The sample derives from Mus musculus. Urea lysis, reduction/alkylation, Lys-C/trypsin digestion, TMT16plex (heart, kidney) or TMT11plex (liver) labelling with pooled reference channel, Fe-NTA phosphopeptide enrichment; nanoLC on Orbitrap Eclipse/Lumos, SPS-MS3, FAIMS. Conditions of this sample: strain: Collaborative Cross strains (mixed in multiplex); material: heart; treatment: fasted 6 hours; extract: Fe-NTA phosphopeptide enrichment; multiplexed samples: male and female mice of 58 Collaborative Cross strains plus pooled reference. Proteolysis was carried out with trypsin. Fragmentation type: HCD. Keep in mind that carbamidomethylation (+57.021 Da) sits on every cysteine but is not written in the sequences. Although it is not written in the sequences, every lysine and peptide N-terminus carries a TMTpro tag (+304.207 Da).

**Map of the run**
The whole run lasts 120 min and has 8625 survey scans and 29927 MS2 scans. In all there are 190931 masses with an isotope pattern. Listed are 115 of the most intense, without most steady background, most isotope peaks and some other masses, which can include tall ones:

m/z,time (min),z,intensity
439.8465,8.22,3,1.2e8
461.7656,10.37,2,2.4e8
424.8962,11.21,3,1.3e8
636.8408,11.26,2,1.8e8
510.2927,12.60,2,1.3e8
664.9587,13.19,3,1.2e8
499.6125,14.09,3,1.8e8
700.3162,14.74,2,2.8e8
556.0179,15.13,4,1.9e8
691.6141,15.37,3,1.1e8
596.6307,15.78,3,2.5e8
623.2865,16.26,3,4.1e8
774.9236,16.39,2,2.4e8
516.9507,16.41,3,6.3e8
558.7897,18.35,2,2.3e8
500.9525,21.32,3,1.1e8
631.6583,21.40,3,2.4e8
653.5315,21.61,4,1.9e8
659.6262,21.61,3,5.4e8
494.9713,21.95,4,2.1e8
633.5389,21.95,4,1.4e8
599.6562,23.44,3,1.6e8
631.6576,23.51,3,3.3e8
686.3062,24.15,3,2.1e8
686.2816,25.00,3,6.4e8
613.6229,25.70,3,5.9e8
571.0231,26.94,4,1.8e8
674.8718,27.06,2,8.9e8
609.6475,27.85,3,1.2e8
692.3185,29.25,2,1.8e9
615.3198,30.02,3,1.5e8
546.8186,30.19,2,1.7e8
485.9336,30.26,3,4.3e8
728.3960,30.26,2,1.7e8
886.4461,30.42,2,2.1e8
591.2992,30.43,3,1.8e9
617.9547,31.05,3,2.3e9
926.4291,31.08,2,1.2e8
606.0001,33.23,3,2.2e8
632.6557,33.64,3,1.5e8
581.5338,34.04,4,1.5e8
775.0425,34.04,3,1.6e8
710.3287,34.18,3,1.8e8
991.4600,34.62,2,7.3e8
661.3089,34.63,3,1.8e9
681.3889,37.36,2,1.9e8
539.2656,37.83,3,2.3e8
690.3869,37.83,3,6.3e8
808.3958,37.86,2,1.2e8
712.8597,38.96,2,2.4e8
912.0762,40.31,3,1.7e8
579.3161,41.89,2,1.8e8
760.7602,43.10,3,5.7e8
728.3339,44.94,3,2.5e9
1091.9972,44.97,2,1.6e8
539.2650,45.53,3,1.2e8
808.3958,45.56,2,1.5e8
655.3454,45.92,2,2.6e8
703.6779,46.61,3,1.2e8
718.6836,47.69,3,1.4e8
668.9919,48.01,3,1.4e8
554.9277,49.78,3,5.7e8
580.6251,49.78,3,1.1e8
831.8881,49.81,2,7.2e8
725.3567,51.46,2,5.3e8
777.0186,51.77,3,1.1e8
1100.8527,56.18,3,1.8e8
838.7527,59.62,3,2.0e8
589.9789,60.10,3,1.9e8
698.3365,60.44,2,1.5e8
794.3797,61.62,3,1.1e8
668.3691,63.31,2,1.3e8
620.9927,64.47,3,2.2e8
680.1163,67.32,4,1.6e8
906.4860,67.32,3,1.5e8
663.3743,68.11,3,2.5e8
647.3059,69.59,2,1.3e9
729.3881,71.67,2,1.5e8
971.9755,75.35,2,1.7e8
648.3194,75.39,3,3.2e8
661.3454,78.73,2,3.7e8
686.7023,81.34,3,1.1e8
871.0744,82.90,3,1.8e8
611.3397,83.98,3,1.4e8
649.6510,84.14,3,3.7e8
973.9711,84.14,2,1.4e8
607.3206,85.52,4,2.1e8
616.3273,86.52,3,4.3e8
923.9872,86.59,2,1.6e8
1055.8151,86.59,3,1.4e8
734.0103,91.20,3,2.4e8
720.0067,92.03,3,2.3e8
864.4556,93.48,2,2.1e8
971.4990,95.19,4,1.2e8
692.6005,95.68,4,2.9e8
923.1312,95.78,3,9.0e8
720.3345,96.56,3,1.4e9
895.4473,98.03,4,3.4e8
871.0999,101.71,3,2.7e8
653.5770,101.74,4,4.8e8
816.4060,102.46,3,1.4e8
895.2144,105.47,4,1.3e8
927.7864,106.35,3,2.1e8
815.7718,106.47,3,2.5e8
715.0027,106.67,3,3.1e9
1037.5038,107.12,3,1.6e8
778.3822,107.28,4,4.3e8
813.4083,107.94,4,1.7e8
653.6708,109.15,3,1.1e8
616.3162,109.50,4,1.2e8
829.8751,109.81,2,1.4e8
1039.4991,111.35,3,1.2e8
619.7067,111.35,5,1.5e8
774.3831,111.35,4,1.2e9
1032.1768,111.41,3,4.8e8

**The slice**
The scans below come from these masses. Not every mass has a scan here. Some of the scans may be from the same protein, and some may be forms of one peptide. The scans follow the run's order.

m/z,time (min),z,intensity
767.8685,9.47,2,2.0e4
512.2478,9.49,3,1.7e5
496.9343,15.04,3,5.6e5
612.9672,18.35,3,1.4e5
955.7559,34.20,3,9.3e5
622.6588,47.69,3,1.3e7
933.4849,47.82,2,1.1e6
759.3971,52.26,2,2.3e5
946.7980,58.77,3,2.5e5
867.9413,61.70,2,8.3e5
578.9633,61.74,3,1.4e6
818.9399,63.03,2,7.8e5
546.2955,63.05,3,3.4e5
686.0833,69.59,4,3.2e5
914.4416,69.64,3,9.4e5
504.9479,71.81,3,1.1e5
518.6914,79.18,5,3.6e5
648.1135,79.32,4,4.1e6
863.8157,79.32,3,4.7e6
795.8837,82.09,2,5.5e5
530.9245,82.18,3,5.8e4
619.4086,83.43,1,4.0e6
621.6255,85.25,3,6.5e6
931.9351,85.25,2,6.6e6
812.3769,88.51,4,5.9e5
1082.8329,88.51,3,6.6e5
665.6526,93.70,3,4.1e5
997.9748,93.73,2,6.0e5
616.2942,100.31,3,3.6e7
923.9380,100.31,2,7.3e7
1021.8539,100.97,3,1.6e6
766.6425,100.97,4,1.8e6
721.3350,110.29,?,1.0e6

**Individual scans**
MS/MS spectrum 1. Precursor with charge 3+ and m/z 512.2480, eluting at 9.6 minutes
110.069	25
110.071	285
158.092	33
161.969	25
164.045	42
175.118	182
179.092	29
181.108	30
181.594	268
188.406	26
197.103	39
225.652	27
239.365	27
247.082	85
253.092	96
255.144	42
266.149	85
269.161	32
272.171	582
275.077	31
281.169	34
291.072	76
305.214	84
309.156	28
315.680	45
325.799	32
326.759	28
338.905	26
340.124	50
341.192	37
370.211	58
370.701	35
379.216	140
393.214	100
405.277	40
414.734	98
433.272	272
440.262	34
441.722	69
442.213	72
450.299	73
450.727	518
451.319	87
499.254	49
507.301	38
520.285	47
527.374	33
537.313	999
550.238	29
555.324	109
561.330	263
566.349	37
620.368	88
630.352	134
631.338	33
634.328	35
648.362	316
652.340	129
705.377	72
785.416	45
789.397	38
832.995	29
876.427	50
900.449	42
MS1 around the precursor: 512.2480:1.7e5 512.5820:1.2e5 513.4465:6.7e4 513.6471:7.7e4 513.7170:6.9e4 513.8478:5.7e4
Potential peptides:
* QQSHDPVS[+79.9663]PR - very strong, 99%
From: WW domain-containing adapter protein with coiled-coil (Wac, Q924H7)
Interpreted peaks: 110.071 imm(H) | 158.092 y1-NH3 | 175.118 y1 | 253.092 int. HD | 255.144 y2-NH3 | 269.161 y5-H3PO4^2 | 272.171 y2 | 305.214 whole tag | 340.124 int. SHD | 341.192 y3-H3PO4 | 393.214 b4^2 | 405.277 a1 | 433.272 b1 | 440.262 y4-H3PO4 | 441.722 b5-H2O^2 | 442.213 b5-NH3^2 | 450.727 b5^2 | 499.254 b6^2 | 537.313 y5-H3PO4 | 561.330 b2 | 620.368 a3 | 630.352 b3-H2O | 631.338 b3-NH3 | 648.362 b3 | 652.340 y6-H3PO4 | 785.416 b4 | 789.397 y7-H3PO4 | 876.427 y8-H3PO4 | 900.449 b5

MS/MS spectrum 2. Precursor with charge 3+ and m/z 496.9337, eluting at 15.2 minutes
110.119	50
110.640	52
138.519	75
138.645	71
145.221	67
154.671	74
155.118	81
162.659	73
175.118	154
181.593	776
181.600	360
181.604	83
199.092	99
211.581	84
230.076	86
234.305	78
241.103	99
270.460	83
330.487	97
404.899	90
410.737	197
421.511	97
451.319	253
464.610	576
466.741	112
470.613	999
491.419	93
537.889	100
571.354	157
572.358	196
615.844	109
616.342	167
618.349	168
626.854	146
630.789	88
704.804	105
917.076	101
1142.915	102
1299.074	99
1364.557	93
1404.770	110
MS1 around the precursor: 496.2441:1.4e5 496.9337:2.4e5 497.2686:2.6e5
Potential peptides: not identified

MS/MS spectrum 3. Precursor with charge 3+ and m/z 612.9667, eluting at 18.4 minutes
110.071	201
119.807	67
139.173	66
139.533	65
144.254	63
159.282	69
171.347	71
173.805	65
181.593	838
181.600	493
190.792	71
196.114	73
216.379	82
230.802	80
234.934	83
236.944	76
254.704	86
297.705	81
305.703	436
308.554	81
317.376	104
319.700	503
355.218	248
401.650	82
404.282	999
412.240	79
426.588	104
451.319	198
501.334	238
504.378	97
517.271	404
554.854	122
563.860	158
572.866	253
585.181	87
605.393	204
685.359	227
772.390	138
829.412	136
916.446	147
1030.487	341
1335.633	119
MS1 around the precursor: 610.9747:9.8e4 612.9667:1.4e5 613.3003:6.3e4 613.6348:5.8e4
Potential peptides:
* VPHANSGSVS[+79.9663]PSASR - very strong, 98%
From: PDZ domain-containing protein 2 (Pdzd2, E9Q1M1)
Interpreted peaks: 110.071 imm(H) | 319.700 b3^2 | 355.218 b4^2 | 404.282 b1 | 412.240 b5^2 | 501.334 b2 | 517.271 y5 | 685.359 y7-H3PO4 | 772.390 y8-H3PO4 | 829.412 y9-H3PO4 | 916.446 y10-H3PO4 | 1030.487 y11-H3PO4 | 1335.633 y14-H3PO4

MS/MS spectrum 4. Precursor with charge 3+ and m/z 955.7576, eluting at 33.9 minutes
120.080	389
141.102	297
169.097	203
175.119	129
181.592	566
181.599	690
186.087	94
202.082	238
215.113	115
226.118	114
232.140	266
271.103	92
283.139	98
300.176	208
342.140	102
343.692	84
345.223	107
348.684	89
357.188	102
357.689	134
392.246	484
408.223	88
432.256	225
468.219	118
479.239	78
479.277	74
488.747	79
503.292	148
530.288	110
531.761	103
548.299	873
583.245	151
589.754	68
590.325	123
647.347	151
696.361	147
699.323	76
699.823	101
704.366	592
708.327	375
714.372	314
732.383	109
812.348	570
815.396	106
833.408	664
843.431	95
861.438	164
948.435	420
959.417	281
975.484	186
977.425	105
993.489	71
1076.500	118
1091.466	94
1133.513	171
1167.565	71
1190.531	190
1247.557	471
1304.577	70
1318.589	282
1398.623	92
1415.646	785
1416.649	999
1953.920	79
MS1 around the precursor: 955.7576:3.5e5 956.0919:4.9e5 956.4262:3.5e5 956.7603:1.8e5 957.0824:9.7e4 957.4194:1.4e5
Potential peptides:
* SSS[+79.9663]PSFNSSGGAPAGGGQDEGGSASLGR - very strong, 98%
From: PDZ domain-containing protein 2 (Pdzd2, E9Q1M1)
Interpreted peaks: 120.080 imm(F) | 141.102 int. AP-CO | 169.097 int. AP | 175.119 y1 | 186.087 int. GQ | 202.082 int. NS | 215.113 y2-NH3 | 226.118 int. GAP | 232.140 y2 | 283.139 int. GGAP | 345.223 y3 | 392.246 b1 | 432.256 y4 | 468.219 int. PAGGGQ | 479.277 b2 | 503.292 y5 | 548.299 b3-H3PO4 | 590.325 y6 | 647.347 y7 | 699.323 y16-H2O^2 | 699.823 y16-H2O^2 isotope | 704.366 y8 | 708.327 y16^2 | 732.383 b5-H3PO4 | 812.348 b5-H2O | 815.396 y9-H2O | 833.408 y9 | 948.435 y10 | 959.417 b6-H2O | 977.425 b6 | 993.489 b7-H3PO4 | 1076.500 y11 | 1091.466 b7 | 1133.513 y12 | 1167.565 b9-H3PO4 | 1190.531 y13 | 1247.557 y14 | 1318.589 y15 | 1398.623 y16-NH3 | 1415.646 y16 | 1416.649 y16 isotope

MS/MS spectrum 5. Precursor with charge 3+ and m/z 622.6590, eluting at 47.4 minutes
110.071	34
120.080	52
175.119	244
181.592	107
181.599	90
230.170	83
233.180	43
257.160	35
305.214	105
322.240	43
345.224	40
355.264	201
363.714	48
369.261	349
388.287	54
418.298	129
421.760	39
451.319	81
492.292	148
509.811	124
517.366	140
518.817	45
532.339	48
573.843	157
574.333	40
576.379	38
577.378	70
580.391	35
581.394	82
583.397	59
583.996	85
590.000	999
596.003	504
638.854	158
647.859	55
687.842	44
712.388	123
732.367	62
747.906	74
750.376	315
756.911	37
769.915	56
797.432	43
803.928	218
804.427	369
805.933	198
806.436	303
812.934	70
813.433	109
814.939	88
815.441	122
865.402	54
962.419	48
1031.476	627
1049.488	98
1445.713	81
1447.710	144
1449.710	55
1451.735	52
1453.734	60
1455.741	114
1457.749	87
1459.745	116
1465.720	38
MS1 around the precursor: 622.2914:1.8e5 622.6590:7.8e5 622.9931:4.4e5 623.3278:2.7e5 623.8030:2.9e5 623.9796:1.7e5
Potential peptides:
* KPS[+79.9663]DEEFAVR - very strong, 99%
From: Rho guanine nucleotide exchange factor 7 (Arhgef7, Q9ES28)
Interpreted peaks: 120.080 imm(F) | 175.119 y1 | 257.160 y2-NH3 | 305.214 whole tag | 345.224 y3 | 369.261 b1^2 | 492.292 y4 | 509.811 b4-H3PO4^2 | 574.333 b5-H3PO4^2 | 590.000 precursor-H3PO4^3 | 638.854 b6-H3PO4^2 | 687.842 b6^2 | 712.388 b7-H3PO4^2 | 732.367 y6-H2O | 747.906 b8-H3PO4^2 | 750.376 y6 | 865.402 y7 | 1031.476 y9-H3PO4

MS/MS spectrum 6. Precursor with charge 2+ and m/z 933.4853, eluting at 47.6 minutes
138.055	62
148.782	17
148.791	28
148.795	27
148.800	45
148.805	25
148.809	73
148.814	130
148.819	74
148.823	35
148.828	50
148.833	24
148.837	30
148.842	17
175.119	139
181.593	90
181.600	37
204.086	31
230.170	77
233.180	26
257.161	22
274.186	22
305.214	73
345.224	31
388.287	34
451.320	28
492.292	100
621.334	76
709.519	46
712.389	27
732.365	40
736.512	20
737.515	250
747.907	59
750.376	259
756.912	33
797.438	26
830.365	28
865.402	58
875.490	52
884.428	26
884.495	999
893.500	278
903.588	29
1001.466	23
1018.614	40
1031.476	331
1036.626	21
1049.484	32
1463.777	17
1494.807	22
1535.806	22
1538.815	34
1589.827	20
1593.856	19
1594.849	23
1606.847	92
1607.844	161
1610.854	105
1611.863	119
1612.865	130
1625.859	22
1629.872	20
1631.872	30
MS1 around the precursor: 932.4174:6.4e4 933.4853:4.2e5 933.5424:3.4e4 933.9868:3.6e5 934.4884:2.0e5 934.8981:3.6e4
The same neutral mass as scan 5, at another charge and at about the same time. Recurring here: that scan's y1, y3, y4, y6 and y7.
Potential peptides:
* KPS[+79.9663]DEEFAVR - very strong, 99%
From: Rho guanine nucleotide exchange factor 7 (Arhgef7, Q9ES28)
Interpreted peaks: 175.119 y1 | 257.161 y2-NH3 | 274.186 y2 | 305.214 whole tag | 345.224 y3 | 492.292 y4 | 621.334 y5 | 709.519 a1 | 712.389 b7-H3PO4^2 | 732.365 y6-H2O | 737.515 b1 | 747.907 b8-H3PO4^2 | 750.376 y6 | 797.438 b9-H3PO4^2 | 865.402 y7 | 884.495 precursor-H3PO4^2 | 903.588 b3-H3PO4 | 1018.614 b4-H3PO4 | 1031.476 y9-H3PO4 | 1494.807 b8-H3PO4

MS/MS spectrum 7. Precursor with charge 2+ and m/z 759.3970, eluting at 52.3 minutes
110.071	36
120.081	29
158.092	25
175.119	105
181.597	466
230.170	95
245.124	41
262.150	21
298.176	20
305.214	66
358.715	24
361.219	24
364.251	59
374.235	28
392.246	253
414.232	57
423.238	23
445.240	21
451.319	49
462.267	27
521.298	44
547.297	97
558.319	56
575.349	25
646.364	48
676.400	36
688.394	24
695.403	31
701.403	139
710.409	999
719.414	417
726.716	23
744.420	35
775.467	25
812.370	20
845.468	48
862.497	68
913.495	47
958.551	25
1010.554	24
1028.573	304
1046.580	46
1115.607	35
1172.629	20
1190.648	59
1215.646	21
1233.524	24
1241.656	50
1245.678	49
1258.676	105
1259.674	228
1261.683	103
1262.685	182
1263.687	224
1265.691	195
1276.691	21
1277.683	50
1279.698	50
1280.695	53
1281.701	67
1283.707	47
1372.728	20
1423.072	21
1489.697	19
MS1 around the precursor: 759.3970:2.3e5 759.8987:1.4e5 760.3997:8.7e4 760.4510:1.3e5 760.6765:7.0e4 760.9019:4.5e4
Potential peptides:
* SPS[+79.9663]SVTLTVSR - strong, 85%
* S[+79.9663]PSSVTLTVSR - very weak, 15%
From: PDZ domain-containing protein 2 (Pdzd2, E9Q1M1)
Interpreted peaks under the best match: 158.092 y1-NH3 | 175.119 y1 | 245.124 y2-NH3 | 262.150 y2 | 305.214 whole tag | 361.219 y3 | 364.251 a1 | 392.246 b1 | 423.238 y8-NH3^2 | 445.240 y4-NH3 | 462.267 y4 | 558.319 b3-H3PO4 | 575.349 y5 | 676.400 y6 | 710.409 precursor-H3PO4^2 | 744.420 b5-H3PO4 | 775.467 y7 | 845.468 b6-H3PO4 | 862.497 y8 | 958.551 b7-H3PO4 | 1028.573 y10-H3PO4

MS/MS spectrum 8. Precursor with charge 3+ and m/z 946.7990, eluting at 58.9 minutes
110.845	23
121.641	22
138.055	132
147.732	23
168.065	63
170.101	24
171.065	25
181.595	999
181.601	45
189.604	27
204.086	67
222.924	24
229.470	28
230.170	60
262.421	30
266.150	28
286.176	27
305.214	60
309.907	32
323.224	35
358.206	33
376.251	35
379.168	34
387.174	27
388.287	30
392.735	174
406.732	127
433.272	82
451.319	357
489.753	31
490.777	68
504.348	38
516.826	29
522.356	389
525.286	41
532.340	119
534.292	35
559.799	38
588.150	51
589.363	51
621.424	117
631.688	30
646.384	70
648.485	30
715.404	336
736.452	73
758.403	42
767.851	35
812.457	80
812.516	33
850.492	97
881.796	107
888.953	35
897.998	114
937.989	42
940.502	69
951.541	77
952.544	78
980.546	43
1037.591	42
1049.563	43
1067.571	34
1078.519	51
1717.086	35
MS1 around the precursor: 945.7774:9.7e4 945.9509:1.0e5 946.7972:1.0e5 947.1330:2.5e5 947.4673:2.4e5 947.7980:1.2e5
Potential peptides:
* QVGGS[+79.9663]PPASSTSSCSLTNDVAK - very strong, 99%
From: Regulatory-associated protein of mTOR (Rptor, Q8K4Q0)
Interpreted peaks: 266.150 int. PPA | 305.214 whole tag | 433.272 b1 | 451.319 y1 | 504.348 a2 | 522.356 y2 | 532.340 b2 | 589.363 b3 | 621.424 y3 | 646.384 b4 | 715.404 b5-H3PO4 | 736.452 y4 | 812.457 b6-H3PO4 | 850.492 y5 | 951.541 y6 | 952.544 y6 isotope | 980.546 b8-H3PO4 | 1067.571 b9-H3PO4 | 1078.519 b8

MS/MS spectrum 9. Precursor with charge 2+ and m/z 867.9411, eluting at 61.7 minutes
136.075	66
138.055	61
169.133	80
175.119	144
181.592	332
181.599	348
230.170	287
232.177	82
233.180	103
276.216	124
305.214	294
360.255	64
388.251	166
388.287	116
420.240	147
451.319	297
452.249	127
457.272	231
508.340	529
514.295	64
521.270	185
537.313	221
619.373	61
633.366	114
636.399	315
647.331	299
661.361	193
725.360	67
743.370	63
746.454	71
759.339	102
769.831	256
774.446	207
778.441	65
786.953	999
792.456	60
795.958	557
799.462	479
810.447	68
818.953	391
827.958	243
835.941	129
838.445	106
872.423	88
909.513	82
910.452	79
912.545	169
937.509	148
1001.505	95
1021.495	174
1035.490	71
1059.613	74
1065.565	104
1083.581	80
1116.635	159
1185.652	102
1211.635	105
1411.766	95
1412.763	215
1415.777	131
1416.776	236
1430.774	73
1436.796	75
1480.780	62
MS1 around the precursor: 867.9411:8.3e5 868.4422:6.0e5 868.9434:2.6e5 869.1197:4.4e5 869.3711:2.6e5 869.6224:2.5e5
Potential peptides:
* M[+15.9949]S[+79.9663]GFIYQGK - very strong, 99%
From: Rho guanine nucleotide exchange factor 7 (Arhgef7, Q9ES28)
Interpreted peaks: 136.075 imm(Y) | 305.214 whole tag | 451.319 y1 | 452.249 b1 | 508.340 y2 | 521.270 b2-H3PO4 | 619.373 y3-NH3 | 636.399 y3 | 725.360 b4-H3PO4 | 759.339 b4-CH4SO | 799.462 y4 | 818.953 precursor-H3PO4^2 | 835.941 precursor-CH4SO^2 | 838.445 b5-H3PO4 | 872.423 b5-CH4SO | 912.545 y5 | 1001.505 b6-H3PO4 | 1035.490 b6-CH4SO | 1059.613 y6 | 1116.635 y7 | 1185.652 y8-H3PO4

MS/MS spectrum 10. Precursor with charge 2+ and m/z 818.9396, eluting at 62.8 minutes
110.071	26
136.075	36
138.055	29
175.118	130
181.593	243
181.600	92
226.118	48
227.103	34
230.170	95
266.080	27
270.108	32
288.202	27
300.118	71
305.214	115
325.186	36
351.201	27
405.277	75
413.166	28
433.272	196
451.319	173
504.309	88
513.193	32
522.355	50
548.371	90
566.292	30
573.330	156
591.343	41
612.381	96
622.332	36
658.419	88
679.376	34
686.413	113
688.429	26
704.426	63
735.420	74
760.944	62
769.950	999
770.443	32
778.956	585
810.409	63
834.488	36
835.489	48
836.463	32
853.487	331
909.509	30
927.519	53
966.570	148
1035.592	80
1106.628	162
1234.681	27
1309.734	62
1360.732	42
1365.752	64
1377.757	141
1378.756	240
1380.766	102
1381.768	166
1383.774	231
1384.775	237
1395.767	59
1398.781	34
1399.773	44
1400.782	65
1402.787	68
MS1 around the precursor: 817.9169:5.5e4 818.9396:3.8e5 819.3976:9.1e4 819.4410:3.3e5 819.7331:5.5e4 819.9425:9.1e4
Potential peptides:
* QAS[+79.9663]LPGSPQVLR - strong, 95%
From: PDZ domain-containing protein 2 (Pdzd2, E9Q1M1)
Interpreted peaks: 175.118 y1 | 226.118 int. PQ | 288.202 y2 | 305.214 whole tag | 325.186 int. PQV | 405.277 a1 | 433.272 b1 | 504.309 b2 | 566.292 int. PGSPQV | 573.330 b3-H3PO4 | 612.381 y5 | 686.413 b4-H3PO4 | 769.950 precursor-H3PO4^2 | 836.463 y8-NH3 | 853.487 y8 | 927.519 b7-H3PO4 | 966.570 y9 | 1035.592 y10-H3PO4 | 1106.628 y11-H3PO4

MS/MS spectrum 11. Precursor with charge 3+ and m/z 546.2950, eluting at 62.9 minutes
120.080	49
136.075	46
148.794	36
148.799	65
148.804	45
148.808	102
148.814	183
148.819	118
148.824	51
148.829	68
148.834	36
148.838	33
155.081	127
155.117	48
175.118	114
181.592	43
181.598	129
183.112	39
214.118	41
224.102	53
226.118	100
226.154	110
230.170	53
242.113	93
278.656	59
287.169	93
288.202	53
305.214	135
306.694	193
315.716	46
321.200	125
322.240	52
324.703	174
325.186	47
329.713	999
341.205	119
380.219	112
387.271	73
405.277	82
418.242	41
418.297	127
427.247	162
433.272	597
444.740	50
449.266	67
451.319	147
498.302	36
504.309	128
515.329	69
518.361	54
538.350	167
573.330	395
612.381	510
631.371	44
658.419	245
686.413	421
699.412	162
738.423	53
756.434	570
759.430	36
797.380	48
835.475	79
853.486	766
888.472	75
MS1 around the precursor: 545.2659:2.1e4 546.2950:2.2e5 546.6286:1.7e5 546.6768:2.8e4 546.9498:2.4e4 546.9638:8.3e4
Same neutral mass as scan 10, in a different charge state and at about the same time. The peaks in common include that scan's b1, b2, y1, y2, y5 and y8.
Potential peptides:
* QAS[+79.9663]LPGSPQVLR - very strong, 99%
From: PDZ domain-containing protein 2 (Pdzd2, E9Q1M1)
Interpreted peaks: 155.081 int. PG | 175.118 y1 | 224.102 int. PGS-H2O | 226.118 int. PQ | 242.113 int. PGS | 288.202 y2 | 305.214 whole tag | 306.694 y5^2 | 325.186 int. PQV | 341.205 y6-H2O^2 | 387.271 y3 | 405.277 a1 | 418.242 y8-H2O^2 | 427.247 y8^2 | 433.272 b1 | 498.302 y4-NH3 | 504.309 b2 | 515.329 y4 | 573.330 b3-H3PO4 | 612.381 y5 | 686.413 b4-H3PO4 | 699.412 y6 | 738.423 y7-H2O | 756.434 y7 | 835.475 y8-H2O | 853.486 y8

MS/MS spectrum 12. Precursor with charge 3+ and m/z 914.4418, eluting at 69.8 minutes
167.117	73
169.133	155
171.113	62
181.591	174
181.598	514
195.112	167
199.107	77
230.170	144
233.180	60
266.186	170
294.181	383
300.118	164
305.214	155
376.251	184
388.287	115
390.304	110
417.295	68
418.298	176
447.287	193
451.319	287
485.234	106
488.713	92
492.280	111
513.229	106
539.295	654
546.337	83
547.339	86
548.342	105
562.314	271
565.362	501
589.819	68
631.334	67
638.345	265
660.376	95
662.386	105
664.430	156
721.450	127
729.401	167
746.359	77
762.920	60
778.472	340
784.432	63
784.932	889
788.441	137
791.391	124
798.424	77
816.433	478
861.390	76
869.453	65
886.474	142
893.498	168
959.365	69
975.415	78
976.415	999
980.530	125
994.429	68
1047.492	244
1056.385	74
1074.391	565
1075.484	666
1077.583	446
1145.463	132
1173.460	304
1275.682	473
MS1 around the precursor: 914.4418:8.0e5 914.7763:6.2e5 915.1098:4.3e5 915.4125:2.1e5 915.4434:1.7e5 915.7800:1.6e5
Potential peptides:
* AADS[+79.9663]DDDVPPVPTPSDGGVNK - very strong, 99%
From: Target of EGR1 protein 1 (Toe1, Q9D2E2)
Interpreted peaks: 167.117 int. PP-CO | 171.113 int. PT-CO | 195.112 int. PP | 199.107 int. PT | 294.181 int. VPP | 300.118 int. PSD | 305.214 whole tag | 376.251 b1 | 447.287 b2 | 451.319 y1 | 492.280 int. PPVPT | 513.229 int. PSDGGV | 539.295 y8^2 | 562.314 b3 | 565.362 y2 | 589.819 y9^2 | 631.334 b4-H3PO4 | 638.345 y10^2 | 664.430 y3 | 721.450 y4 | 746.359 b5-H3PO4 | 778.472 y5 | 784.932 y13^2 | 861.390 b6-H3PO4 | 893.498 y6 | 959.365 b6 | 976.415 b7-H3PO4 | 980.530 y7 | 1056.385 b7-H2O | 1074.391 b7 | 1075.484 b8-H3PO4 | 1077.583 y8 | 1145.463 a8 | 1173.460 b8 | 1275.682 y10

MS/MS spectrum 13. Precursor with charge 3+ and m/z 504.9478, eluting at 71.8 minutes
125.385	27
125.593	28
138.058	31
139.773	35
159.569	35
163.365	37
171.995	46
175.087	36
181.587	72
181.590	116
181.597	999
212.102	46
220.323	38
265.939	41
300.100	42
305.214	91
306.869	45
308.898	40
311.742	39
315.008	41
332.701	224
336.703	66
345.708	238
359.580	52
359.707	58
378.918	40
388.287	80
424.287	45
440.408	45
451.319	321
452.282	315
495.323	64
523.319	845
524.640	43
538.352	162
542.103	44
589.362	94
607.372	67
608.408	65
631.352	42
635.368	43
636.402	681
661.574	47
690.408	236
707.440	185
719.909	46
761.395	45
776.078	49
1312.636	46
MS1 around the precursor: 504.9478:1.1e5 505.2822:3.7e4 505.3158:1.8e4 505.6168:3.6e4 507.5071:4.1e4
Potential peptides:
* FALATS[+79.9663]SK - strong, 85%
* FALAT[+79.9663]SSK - very weak, 10%
From: PDZ domain-containing protein 2 (Pdzd2, E9Q1M1)
Interpreted peaks under the best match: 305.214 whole tag | 424.287 a1 | 451.319 y1 | 452.282 b1 | 495.323 a2 | 523.319 b2 | 538.352 y2 | 607.372 y3-H3PO4 | 608.408 a3 | 636.402 b3 | 707.440 b4

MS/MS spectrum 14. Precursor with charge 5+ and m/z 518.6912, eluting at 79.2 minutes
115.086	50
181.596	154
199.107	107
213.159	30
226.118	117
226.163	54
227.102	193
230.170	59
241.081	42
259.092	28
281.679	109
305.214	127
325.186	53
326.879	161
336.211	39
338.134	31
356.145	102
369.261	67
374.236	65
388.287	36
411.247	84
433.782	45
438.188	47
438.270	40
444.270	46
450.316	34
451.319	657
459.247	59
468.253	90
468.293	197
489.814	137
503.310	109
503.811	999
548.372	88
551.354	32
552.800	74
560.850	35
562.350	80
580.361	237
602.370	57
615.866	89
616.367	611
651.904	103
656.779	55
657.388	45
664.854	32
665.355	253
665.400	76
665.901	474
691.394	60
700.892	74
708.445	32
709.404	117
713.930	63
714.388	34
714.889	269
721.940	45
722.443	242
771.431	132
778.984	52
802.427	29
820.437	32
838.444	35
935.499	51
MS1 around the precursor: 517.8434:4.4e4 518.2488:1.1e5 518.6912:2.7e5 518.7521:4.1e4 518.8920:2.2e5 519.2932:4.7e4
Potential peptides:
* KES[+79.9663]APQVLLPEEEK - very strong, 99%
From: Rho guanine nucleotide exchange factor 7 (Arhgef7, Q9ES28)
Interpreted peaks: 199.107 int. PE-CO | 213.159 int. VL | 226.118 int. PQ | 226.163 y1^2 | 227.102 int. PE | 241.081 int. EE-H2O | 259.092 int. EE | 281.679 y2-H2O^2 | 305.214 whole tag | 325.186 int. PQV | 338.134 int. PEE-H2O | 356.145 int. PEE | 369.261 b1^2 | 433.782 b2^2 | 438.270 int. PQVL | 451.319 y1 | 459.247 y5-H2O^2 | 468.253 y5^2 | 468.293 b3-H3PO4^2 | 503.811 b4-H3PO4^2 | 551.354 int. PQVLL | 552.800 b4^2 | 562.350 y2-H2O | 580.361 y2 | 616.367 b6-H3PO4^2 | 665.355 b6^2 | 665.901 b7-H3PO4^2 | 691.394 y3-H2O | 709.404 y3 | 714.889 b7^2 | 722.443 b8-H3PO4^2 | 771.431 b8^2 | 778.984 b9-H3PO4^2 | 820.437 y4-H2O | 838.444 y4 | 935.499 y5

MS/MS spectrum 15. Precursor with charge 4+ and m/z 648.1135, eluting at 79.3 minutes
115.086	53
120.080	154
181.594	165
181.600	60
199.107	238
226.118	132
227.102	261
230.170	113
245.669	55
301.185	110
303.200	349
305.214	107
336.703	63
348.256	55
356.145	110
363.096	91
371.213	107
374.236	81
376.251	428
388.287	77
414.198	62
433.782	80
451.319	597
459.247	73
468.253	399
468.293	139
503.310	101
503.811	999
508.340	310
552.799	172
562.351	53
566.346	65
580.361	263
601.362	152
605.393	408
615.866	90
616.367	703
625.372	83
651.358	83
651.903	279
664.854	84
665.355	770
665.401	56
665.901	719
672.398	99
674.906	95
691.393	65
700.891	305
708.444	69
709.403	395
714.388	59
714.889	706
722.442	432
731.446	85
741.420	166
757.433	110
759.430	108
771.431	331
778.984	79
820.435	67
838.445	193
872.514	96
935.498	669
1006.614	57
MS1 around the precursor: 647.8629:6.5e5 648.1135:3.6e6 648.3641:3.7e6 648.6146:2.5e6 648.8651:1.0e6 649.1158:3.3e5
The same neutral mass as scan 14, in a different charge state and at about the same time. Shared peaks include scan 14's b7^2, b8^2, y1, y2, y3, y4, y5 and y5^2.
Potential peptides:
* KES[+79.9663]APQVLLPEEEK - very strong, 99%
From: Rho guanine nucleotide exchange factor 7 (Arhgef7, Q9ES28)
Interpreted peaks: 199.107 int. PE-CO | 226.118 int. PQ | 227.102 int. PE | 305.214 whole tag | 356.145 int. PEE | 433.782 b2^2 | 451.319 y1 | 459.247 y5-H2O^2 | 468.253 y5^2 | 468.293 b3-H3PO4^2 | 503.811 b4-H3PO4^2 | 552.799 b4^2 | 562.351 y2-H2O | 580.361 y2 | 616.367 b6-H3PO4^2 | 665.355 b6^2 | 665.901 b7-H3PO4^2 | 691.393 y3-H2O | 709.403 y3 | 714.889 b7^2 | 722.442 b8-H3PO4^2 | 771.431 b8^2 | 778.984 b9-H3PO4^2 | 820.435 y4-H2O | 838.445 y4 | 935.498 y5 | 1006.614 b4-H3PO4

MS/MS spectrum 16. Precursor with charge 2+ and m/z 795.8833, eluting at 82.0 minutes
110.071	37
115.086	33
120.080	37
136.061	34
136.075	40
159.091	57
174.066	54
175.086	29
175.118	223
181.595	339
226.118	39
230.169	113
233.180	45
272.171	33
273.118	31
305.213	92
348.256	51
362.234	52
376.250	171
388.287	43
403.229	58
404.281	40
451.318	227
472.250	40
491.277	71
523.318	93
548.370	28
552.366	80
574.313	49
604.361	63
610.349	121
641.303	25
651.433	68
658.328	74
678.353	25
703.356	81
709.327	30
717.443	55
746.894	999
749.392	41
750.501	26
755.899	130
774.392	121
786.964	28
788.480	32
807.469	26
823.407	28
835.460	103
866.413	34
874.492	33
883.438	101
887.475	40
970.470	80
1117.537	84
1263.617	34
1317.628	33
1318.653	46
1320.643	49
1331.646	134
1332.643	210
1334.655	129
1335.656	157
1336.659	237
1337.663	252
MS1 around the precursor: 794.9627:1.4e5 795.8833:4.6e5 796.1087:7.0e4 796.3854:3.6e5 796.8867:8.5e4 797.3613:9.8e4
Potential peptides:
* AFSPQWS[+79.9663]LDR - very strong, 99%
From: Adenylate cyclase type 4 (Adcy4, Q91WF3)
Interpreted peaks: 120.080 imm(F) | 159.091 imm(W) | 175.118 y1 | 273.118 y2-NH3 | 305.213 whole tag | 348.256 a1 | 376.250 b1 | 403.229 y3 | 472.250 y4-H3PO4 | 523.318 b2 | 610.349 b3 | 658.328 y5-H3PO4 | 746.894 precursor-H3PO4^2 | 807.469 a5 | 835.460 b5 | 883.438 y7-H3PO4 | 970.470 y8-H3PO4 | 1117.537 y9-H3PO4

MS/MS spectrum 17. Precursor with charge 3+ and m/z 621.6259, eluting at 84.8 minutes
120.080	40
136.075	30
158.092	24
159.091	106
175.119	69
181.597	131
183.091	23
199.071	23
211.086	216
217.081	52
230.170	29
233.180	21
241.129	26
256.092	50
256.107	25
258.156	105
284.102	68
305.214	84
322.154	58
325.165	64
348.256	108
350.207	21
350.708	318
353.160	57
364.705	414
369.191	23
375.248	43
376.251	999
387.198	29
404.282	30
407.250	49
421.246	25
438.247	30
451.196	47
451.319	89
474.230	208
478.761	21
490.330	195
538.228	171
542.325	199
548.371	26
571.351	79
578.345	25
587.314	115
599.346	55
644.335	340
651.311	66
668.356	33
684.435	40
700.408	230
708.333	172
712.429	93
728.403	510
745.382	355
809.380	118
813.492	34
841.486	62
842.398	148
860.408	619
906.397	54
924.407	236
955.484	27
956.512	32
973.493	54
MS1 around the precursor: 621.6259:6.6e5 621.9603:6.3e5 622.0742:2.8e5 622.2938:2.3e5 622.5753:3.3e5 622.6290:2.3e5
Potential peptides:
* APS[+79.9663]WIDTGLSEM[+15.9949]R - very strong, 99%
From: Alpha-crystallin B chain (Cryab, P23927)
Interpreted peaks: 158.092 y1-NH3 | 159.091 imm(W) | 175.119 y1 | 258.156 y2-CH4SO | 305.214 whole tag | 322.154 y2 | 348.256 a1 | 376.251 b1 | 387.198 y3-CH4SO | 451.196 y3 | 474.230 y4-CH4SO | 538.228 y4 | 542.325 b3-H3PO4 | 587.314 y5-CH4SO | 644.335 y6-CH4SO | 651.311 y5 | 708.333 y6 | 728.403 b4-H3PO4 | 745.382 y7-CH4SO | 809.380 y7 | 841.486 b5-H3PO4 | 860.408 y8-CH4SO | 906.397 y8-H2O | 924.407 y8 | 956.512 b6-H3PO4 | 973.493 y9-CH4SO

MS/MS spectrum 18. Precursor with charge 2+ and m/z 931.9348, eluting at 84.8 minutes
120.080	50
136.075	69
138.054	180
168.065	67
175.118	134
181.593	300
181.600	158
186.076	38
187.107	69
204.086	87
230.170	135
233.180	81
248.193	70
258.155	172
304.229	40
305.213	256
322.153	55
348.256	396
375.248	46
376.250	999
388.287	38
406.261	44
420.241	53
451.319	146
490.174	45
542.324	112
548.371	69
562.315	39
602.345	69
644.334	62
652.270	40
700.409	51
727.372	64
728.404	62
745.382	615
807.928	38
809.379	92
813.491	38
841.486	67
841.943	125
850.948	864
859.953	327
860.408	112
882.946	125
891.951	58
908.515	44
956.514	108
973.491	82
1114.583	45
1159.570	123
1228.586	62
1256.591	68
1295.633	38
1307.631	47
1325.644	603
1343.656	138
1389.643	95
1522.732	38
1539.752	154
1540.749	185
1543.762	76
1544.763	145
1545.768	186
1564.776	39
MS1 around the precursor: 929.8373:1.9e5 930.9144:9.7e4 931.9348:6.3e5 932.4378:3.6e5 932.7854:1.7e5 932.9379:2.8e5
Same neutral mass as scan 17, at another charge and at about the same time. Shared peaks include scan 17's b1, y1, y2 and y7.
Potential peptides:
* APS[+79.9663]WIDTGLSEM[+15.9949]R - very strong, 99%
From: Alpha-crystallin B chain (Cryab, P23927)
Interpreted peaks: 175.118 y1 | 258.155 y2-CH4SO | 305.213 whole tag | 322.153 y2 | 348.256 a1 | 376.250 b1 | 542.324 b3-H3PO4 | 644.334 y6-CH4SO | 728.404 b4-H3PO4 | 745.382 y7-CH4SO | 809.379 y7 | 841.486 b5-H3PO4 | 860.408 y8-CH4SO | 882.946 precursor-H3PO4^2 | 956.514 b6-H3PO4 | 973.491 y9-CH4SO | 1114.583 b8-H3PO4 | 1159.570 y10-CH4SO | 1307.631 b9-H2O | 1325.644 b9 | 1389.643 y12-H3PO4

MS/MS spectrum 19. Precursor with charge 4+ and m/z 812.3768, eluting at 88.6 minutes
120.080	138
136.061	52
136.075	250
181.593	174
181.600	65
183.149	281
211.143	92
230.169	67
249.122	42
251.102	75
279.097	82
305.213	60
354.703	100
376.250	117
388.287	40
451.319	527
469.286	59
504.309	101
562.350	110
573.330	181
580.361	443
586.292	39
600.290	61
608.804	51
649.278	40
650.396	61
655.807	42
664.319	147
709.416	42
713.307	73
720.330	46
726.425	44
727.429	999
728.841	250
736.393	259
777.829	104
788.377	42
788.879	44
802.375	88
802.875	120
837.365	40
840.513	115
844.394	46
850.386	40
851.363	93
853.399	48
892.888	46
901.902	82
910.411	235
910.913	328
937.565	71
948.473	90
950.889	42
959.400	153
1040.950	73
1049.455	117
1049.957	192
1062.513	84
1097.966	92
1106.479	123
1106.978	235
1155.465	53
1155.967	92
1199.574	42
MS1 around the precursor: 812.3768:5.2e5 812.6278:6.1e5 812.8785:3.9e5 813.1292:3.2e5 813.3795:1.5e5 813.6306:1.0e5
Potential peptides:
* AQS[+79.9663]YPDNHQEFTDYDNPIFEK - very strong, 99%
From: mitogen-activated protein kinase kinase kinase (Map3k2, G5E8L8)
Interpreted peaks: 120.080 imm(F) | 136.075 imm(Y) | 183.149 int. PI-CO | 211.143 int. PI | 249.122 int. FT | 251.102 int. DY-CO | 279.097 int. DY | 305.213 whole tag | 376.250 b1 | 451.319 y1 | 469.286 y5^2 | 504.309 b2 | 562.350 y2-H2O | 573.330 b3-H3PO4 | 580.361 y2 | 600.290 b8-H3PO4^2 | 649.278 b8^2 | 664.319 b9-H3PO4^2 | 709.416 y3-H2O | 713.307 b9^2 | 727.429 y3 | 728.841 b10-H3PO4^2 | 736.393 b4-H3PO4 | 777.829 b10^2 | 802.375 b11-H3PO4^2 | 802.875 b11-H3PO4^2 isotope | 840.513 y4 | 851.363 b11^2 | 892.888 b12-H2O^2 | 910.411 b13-H3PO4^2 | 910.913 b13-H3PO4^2 isotope | 937.565 y5 | 948.473 b6-H3PO4 | 950.889 b13-NH3^2 | 959.400 b13^2 | 1049.455 b15-H3PO4^2 | 1049.957 b15-H3PO4^2 isotope | 1062.513 b7-H3PO4 | 1106.479 b16-H3PO4^2 | 1106.978 b16-H3PO4^2 isotope | 1155.465 b16^2 | 1155.967 b16^2 isotope | 1199.574 b8-H3PO4

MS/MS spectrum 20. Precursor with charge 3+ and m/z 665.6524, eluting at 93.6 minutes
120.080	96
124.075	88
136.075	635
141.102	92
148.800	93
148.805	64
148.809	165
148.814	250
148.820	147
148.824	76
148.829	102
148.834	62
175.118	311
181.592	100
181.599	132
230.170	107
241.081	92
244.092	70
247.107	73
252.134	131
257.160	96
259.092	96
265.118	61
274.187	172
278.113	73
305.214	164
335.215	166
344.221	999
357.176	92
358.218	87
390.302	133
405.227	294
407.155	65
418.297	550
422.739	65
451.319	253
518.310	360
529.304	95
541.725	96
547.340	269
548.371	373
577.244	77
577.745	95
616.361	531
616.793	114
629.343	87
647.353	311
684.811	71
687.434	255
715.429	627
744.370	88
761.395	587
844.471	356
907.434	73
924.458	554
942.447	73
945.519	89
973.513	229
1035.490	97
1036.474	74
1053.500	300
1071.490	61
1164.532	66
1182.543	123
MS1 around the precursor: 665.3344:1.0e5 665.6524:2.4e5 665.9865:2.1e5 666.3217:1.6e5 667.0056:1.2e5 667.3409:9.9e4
Potential peptides:
* LES[+79.9663]VEEYNELMVR - very strong, 99%
From: PDZ domain-containing protein 2 (Pdzd2, E9Q1M1)
Interpreted peaks: 136.075 imm(Y) | 175.118 y1 | 241.081 int. EE-H2O | 244.092 int. NE | 257.160 y2-NH3 | 259.092 int. EE | 274.187 y2 | 278.113 int. YN | 305.214 whole tag | 357.176 int. NEL | 390.302 a1 | 405.227 y3 | 407.155 int. EYN | 418.297 b1 | 518.310 y4 | 547.340 b2 | 616.361 b3-H3PO4 | 629.343 y5-H2O | 647.353 y5 | 715.429 b4-H3PO4 | 744.370 y6-NH3 | 761.395 y6 | 844.471 b5-H3PO4 | 907.434 y7-NH3 | 924.458 y7 | 942.447 b5 | 973.513 b6-H3PO4 | 1035.490 y8-H2O | 1036.474 y8-NH3 | 1053.500 y8 | 1071.490 b6 | 1164.532 y9-H2O | 1182.543 y9

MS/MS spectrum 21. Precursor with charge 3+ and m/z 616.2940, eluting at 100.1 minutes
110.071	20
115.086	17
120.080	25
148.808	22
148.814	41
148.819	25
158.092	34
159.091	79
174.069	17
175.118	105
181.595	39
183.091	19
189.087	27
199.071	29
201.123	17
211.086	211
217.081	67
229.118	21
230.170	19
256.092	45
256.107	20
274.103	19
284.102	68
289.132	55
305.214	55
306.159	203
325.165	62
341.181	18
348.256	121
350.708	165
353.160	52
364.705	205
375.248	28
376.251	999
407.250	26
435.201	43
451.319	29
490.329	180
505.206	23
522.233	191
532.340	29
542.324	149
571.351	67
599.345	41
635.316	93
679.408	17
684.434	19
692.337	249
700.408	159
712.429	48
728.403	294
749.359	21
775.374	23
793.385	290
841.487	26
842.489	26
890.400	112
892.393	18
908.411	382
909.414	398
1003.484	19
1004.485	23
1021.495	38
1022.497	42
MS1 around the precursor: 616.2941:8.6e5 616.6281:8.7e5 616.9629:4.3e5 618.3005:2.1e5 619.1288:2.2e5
Compared with scan 18, this peptide measures about 15.99 Da lighter. Recurring here: that scan's b1 and y1. Moved by the same mass: that scan's y2 to 306.159, y7 to 793.385.
Potential peptides:
* APS[+79.9663]WIDTGLSEMR - very strong, 99%
From: Alpha-crystallin B chain (Cryab, P23927)
Interpreted peaks: 158.092 y1-NH3 | 159.091 imm(W) | 175.118 y1 | 189.087 int. DT-CO | 199.071 int. DT-H2O | 201.123 int. LS | 217.081 int. DT | 229.118 int. ID | 256.092 int. DTG-H2O | 274.103 int. DTG | 289.132 y2-NH3 | 305.214 whole tag | 306.159 y2 | 348.256 a1 | 376.251 b1 | 435.201 y3 | 505.206 y4-NH3 | 522.233 y4 | 542.324 b3-H3PO4 | 635.316 y5 | 692.337 y6 | 728.403 b4-H3PO4 | 775.374 y7-H2O | 793.385 y7 | 841.487 b5-H3PO4 | 842.489 b5-H3PO4 isotope | 890.400 y8-H2O | 908.411 y8 | 909.414 y8 isotope | 1003.484 y9-H2O | 1004.485 y9-H2O isotope | 1021.495 y9 | 1022.497 y9 isotope

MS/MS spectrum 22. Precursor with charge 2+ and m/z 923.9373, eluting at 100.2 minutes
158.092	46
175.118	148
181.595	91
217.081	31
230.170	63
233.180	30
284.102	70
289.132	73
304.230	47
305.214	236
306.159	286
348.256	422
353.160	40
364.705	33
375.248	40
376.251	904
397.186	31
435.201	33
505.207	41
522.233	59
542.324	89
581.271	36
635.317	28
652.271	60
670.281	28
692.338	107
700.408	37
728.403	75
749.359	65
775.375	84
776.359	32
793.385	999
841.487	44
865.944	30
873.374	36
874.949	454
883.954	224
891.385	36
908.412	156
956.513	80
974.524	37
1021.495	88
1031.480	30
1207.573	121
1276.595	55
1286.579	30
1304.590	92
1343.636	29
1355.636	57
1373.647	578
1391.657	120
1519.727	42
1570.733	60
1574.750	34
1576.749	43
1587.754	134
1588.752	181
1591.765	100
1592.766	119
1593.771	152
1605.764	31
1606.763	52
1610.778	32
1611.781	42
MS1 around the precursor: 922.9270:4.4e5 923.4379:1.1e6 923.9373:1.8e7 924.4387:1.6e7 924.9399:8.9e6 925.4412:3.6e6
The same neutral mass as scan 21, at another charge and at about the same time. Recurring here: scan 21's y2, y3, y4, y5, y6, y7, y8 and y9.
Potential peptides:
* APS[+79.9663]WIDTGLSEMR - very strong, 99%
From: Alpha-crystallin B chain (Cryab, P23927)
Interpreted peaks: 158.092 y1-NH3 | 175.118 y1 | 217.081 int. DT | 289.132 y2-NH3 | 305.214 whole tag | 306.159 y2 | 348.256 a1 | 376.251 b1 | 435.201 y3 | 505.207 y4-NH3 | 522.233 y4 | 542.324 b3-H3PO4 | 635.317 y5 | 692.338 y6 | 728.403 b4-H3PO4 | 775.375 y7-H2O | 776.359 y7-NH3 | 793.385 y7 | 841.487 b5-H3PO4 | 874.949 precursor-H3PO4^2 | 891.385 y8-NH3 | 908.412 y8 | 956.513 b6-H3PO4 | 1021.495 y9 | 1207.573 y10 | 1276.595 y11-H3PO4 | 1373.647 y12-H3PO4

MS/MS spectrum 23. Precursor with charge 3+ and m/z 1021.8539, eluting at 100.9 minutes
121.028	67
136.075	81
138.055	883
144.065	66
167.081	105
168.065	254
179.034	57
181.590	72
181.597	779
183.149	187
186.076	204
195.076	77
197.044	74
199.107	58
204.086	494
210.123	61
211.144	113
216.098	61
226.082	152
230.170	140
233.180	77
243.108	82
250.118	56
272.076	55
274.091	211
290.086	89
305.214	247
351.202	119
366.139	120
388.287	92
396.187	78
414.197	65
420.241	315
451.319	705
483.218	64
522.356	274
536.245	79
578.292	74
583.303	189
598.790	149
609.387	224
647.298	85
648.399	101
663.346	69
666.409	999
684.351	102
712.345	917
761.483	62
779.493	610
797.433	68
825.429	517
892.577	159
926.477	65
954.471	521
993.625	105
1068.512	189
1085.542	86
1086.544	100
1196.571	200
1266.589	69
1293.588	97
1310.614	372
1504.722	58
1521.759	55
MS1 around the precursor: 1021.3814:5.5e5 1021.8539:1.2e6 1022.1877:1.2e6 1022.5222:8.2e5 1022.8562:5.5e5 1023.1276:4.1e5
Potential peptides:
* DYEIENQNPLAS[+79.9663]PTNTLLGSAK - strong, 90%
* DYEIENQNPLASPT[+79.9663]NTLLGSAK - very weak, 10%
From: FMR1-interacting protein NUFIP2 (Nufip2, Q5F2E7)
Interpreted peaks under the best match: 136.075 imm(Y) | 183.149 int. PL-CO | 199.107 int. PT | 211.144 int. PL | 216.098 int. TN | 243.108 int. NQ | 305.214 whole tag | 414.197 int. PTNT | 420.241 b1 | 451.319 y1 | 522.356 y2 | 583.303 b2 | 609.387 y3 | 648.399 y4-H2O | 666.409 y4 | 684.351 a3 | 712.345 b3 | 761.483 y5-H2O | 779.493 y5 | 797.433 a4 | 825.429 b4 | 892.577 y6 | 926.477 a5 | 954.471 b5 | 993.625 y7 | 1068.512 b6 | 1196.571 b7 | 1293.588 b8-NH3 | 1310.614 b8

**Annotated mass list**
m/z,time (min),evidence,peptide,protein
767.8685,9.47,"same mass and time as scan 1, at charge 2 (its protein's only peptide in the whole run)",QQSHDPVS[+79.9663]PR,Wac (rests on one peptide)
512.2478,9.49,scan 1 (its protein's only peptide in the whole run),QQSHDPVS[+79.9663]PR,Wac (rests on one peptide)
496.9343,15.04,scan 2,unlabelled,-
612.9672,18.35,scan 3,VPHANSGSVS[+79.9663]PSASR,Pdzd2
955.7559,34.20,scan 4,SSS[+79.9663]PSFNSSGGAPAGGGQDEGGSASLGR,Pdzd2
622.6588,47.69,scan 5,KPS[+79.9663]DEEFAVR,Arhgef7
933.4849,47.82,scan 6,KPS[+79.9663]DEEFAVR,Arhgef7
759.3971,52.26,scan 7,SPS[+79.9663]SVTLTVSR (site uncertain),Pdzd2
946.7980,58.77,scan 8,QVGGS[+79.9663]PPASSTSSCSLTNDVAK,Rptor
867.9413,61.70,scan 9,M[+15.9949]S[+79.9663]GFIYQGK,Arhgef7
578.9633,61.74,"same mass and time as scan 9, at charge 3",M[+15.9949]S[+79.9663]GFIYQGK,Arhgef7
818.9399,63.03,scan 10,QAS[+79.9663]LPGSPQVLR,Pdzd2
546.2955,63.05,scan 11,QAS[+79.9663]LPGSPQVLR,Pdzd2
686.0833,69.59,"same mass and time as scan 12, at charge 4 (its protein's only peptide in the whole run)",AADS[+79.9663]DDDVPPVPTPSDGGVNK,Toe1 (rests on one peptide)
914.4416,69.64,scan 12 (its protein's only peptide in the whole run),AADS[+79.9663]DDDVPPVPTPSDGGVNK,Toe1 (rests on one peptide)
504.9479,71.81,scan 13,FALATS[+79.9663]SK (site uncertain),Pdzd2
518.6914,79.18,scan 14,KES[+79.9663]APQVLLPEEEK,Arhgef7
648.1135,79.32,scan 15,KES[+79.9663]APQVLLPEEEK,Arhgef7
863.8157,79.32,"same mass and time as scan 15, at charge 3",KES[+79.9663]APQVLLPEEEK,Arhgef7
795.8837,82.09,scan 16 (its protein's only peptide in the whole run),AFSPQWS[+79.9663]LDR,Adcy4 (rests on one peptide)
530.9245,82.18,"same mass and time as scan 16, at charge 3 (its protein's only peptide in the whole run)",AFSPQWS[+79.9663]LDR,Adcy4 (rests on one peptide)
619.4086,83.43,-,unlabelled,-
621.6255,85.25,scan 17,APS[+79.9663]WIDTGLSEM[+15.9949]R,Cryab
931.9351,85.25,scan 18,APS[+79.9663]WIDTGLSEM[+15.9949]R,Cryab
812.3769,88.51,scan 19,AQS[+79.9663]YPDNHQEFTDYDNPIFEK,Map3k2
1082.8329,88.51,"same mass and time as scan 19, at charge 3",AQS[+79.9663]YPDNHQEFTDYDNPIFEK,Map3k2
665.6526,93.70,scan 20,LES[+79.9663]VEEYNELMVR,Pdzd2
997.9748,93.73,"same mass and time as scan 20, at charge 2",LES[+79.9663]VEEYNELMVR,Pdzd2
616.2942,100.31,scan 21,APS[+79.9663]WIDTGLSEMR,Cryab
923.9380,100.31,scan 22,APS[+79.9663]WIDTGLSEMR,Cryab
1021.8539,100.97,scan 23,DYEIENQNPLAS[+79.9663]PTNTLLGSAK (site uncertain),Nufip2
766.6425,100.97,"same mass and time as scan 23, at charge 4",DYEIENQNPLAS[+79.9663]PTNTLLGSAK (site uncertain),Nufip2
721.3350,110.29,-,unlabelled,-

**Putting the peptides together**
- Scans 3, 4, 7, 10, 11, 13 and 20: 6 peptides of PDZ domain-containing protein 2 (Pdzd2, E9Q1M1). These scans cover residues 514-526, 692-719, 945-956, 1006-1013, 1976-1990 and 2361-2371 of its 2796 residues.
- Scans 5, 6, 9, 14 and 15: 3 peptides of Rho guanine nucleotide exchange factor 7 (Arhgef7, Q9ES28). These scans cover residues 496-504, 671-680 and 774-787 of its 862 residues.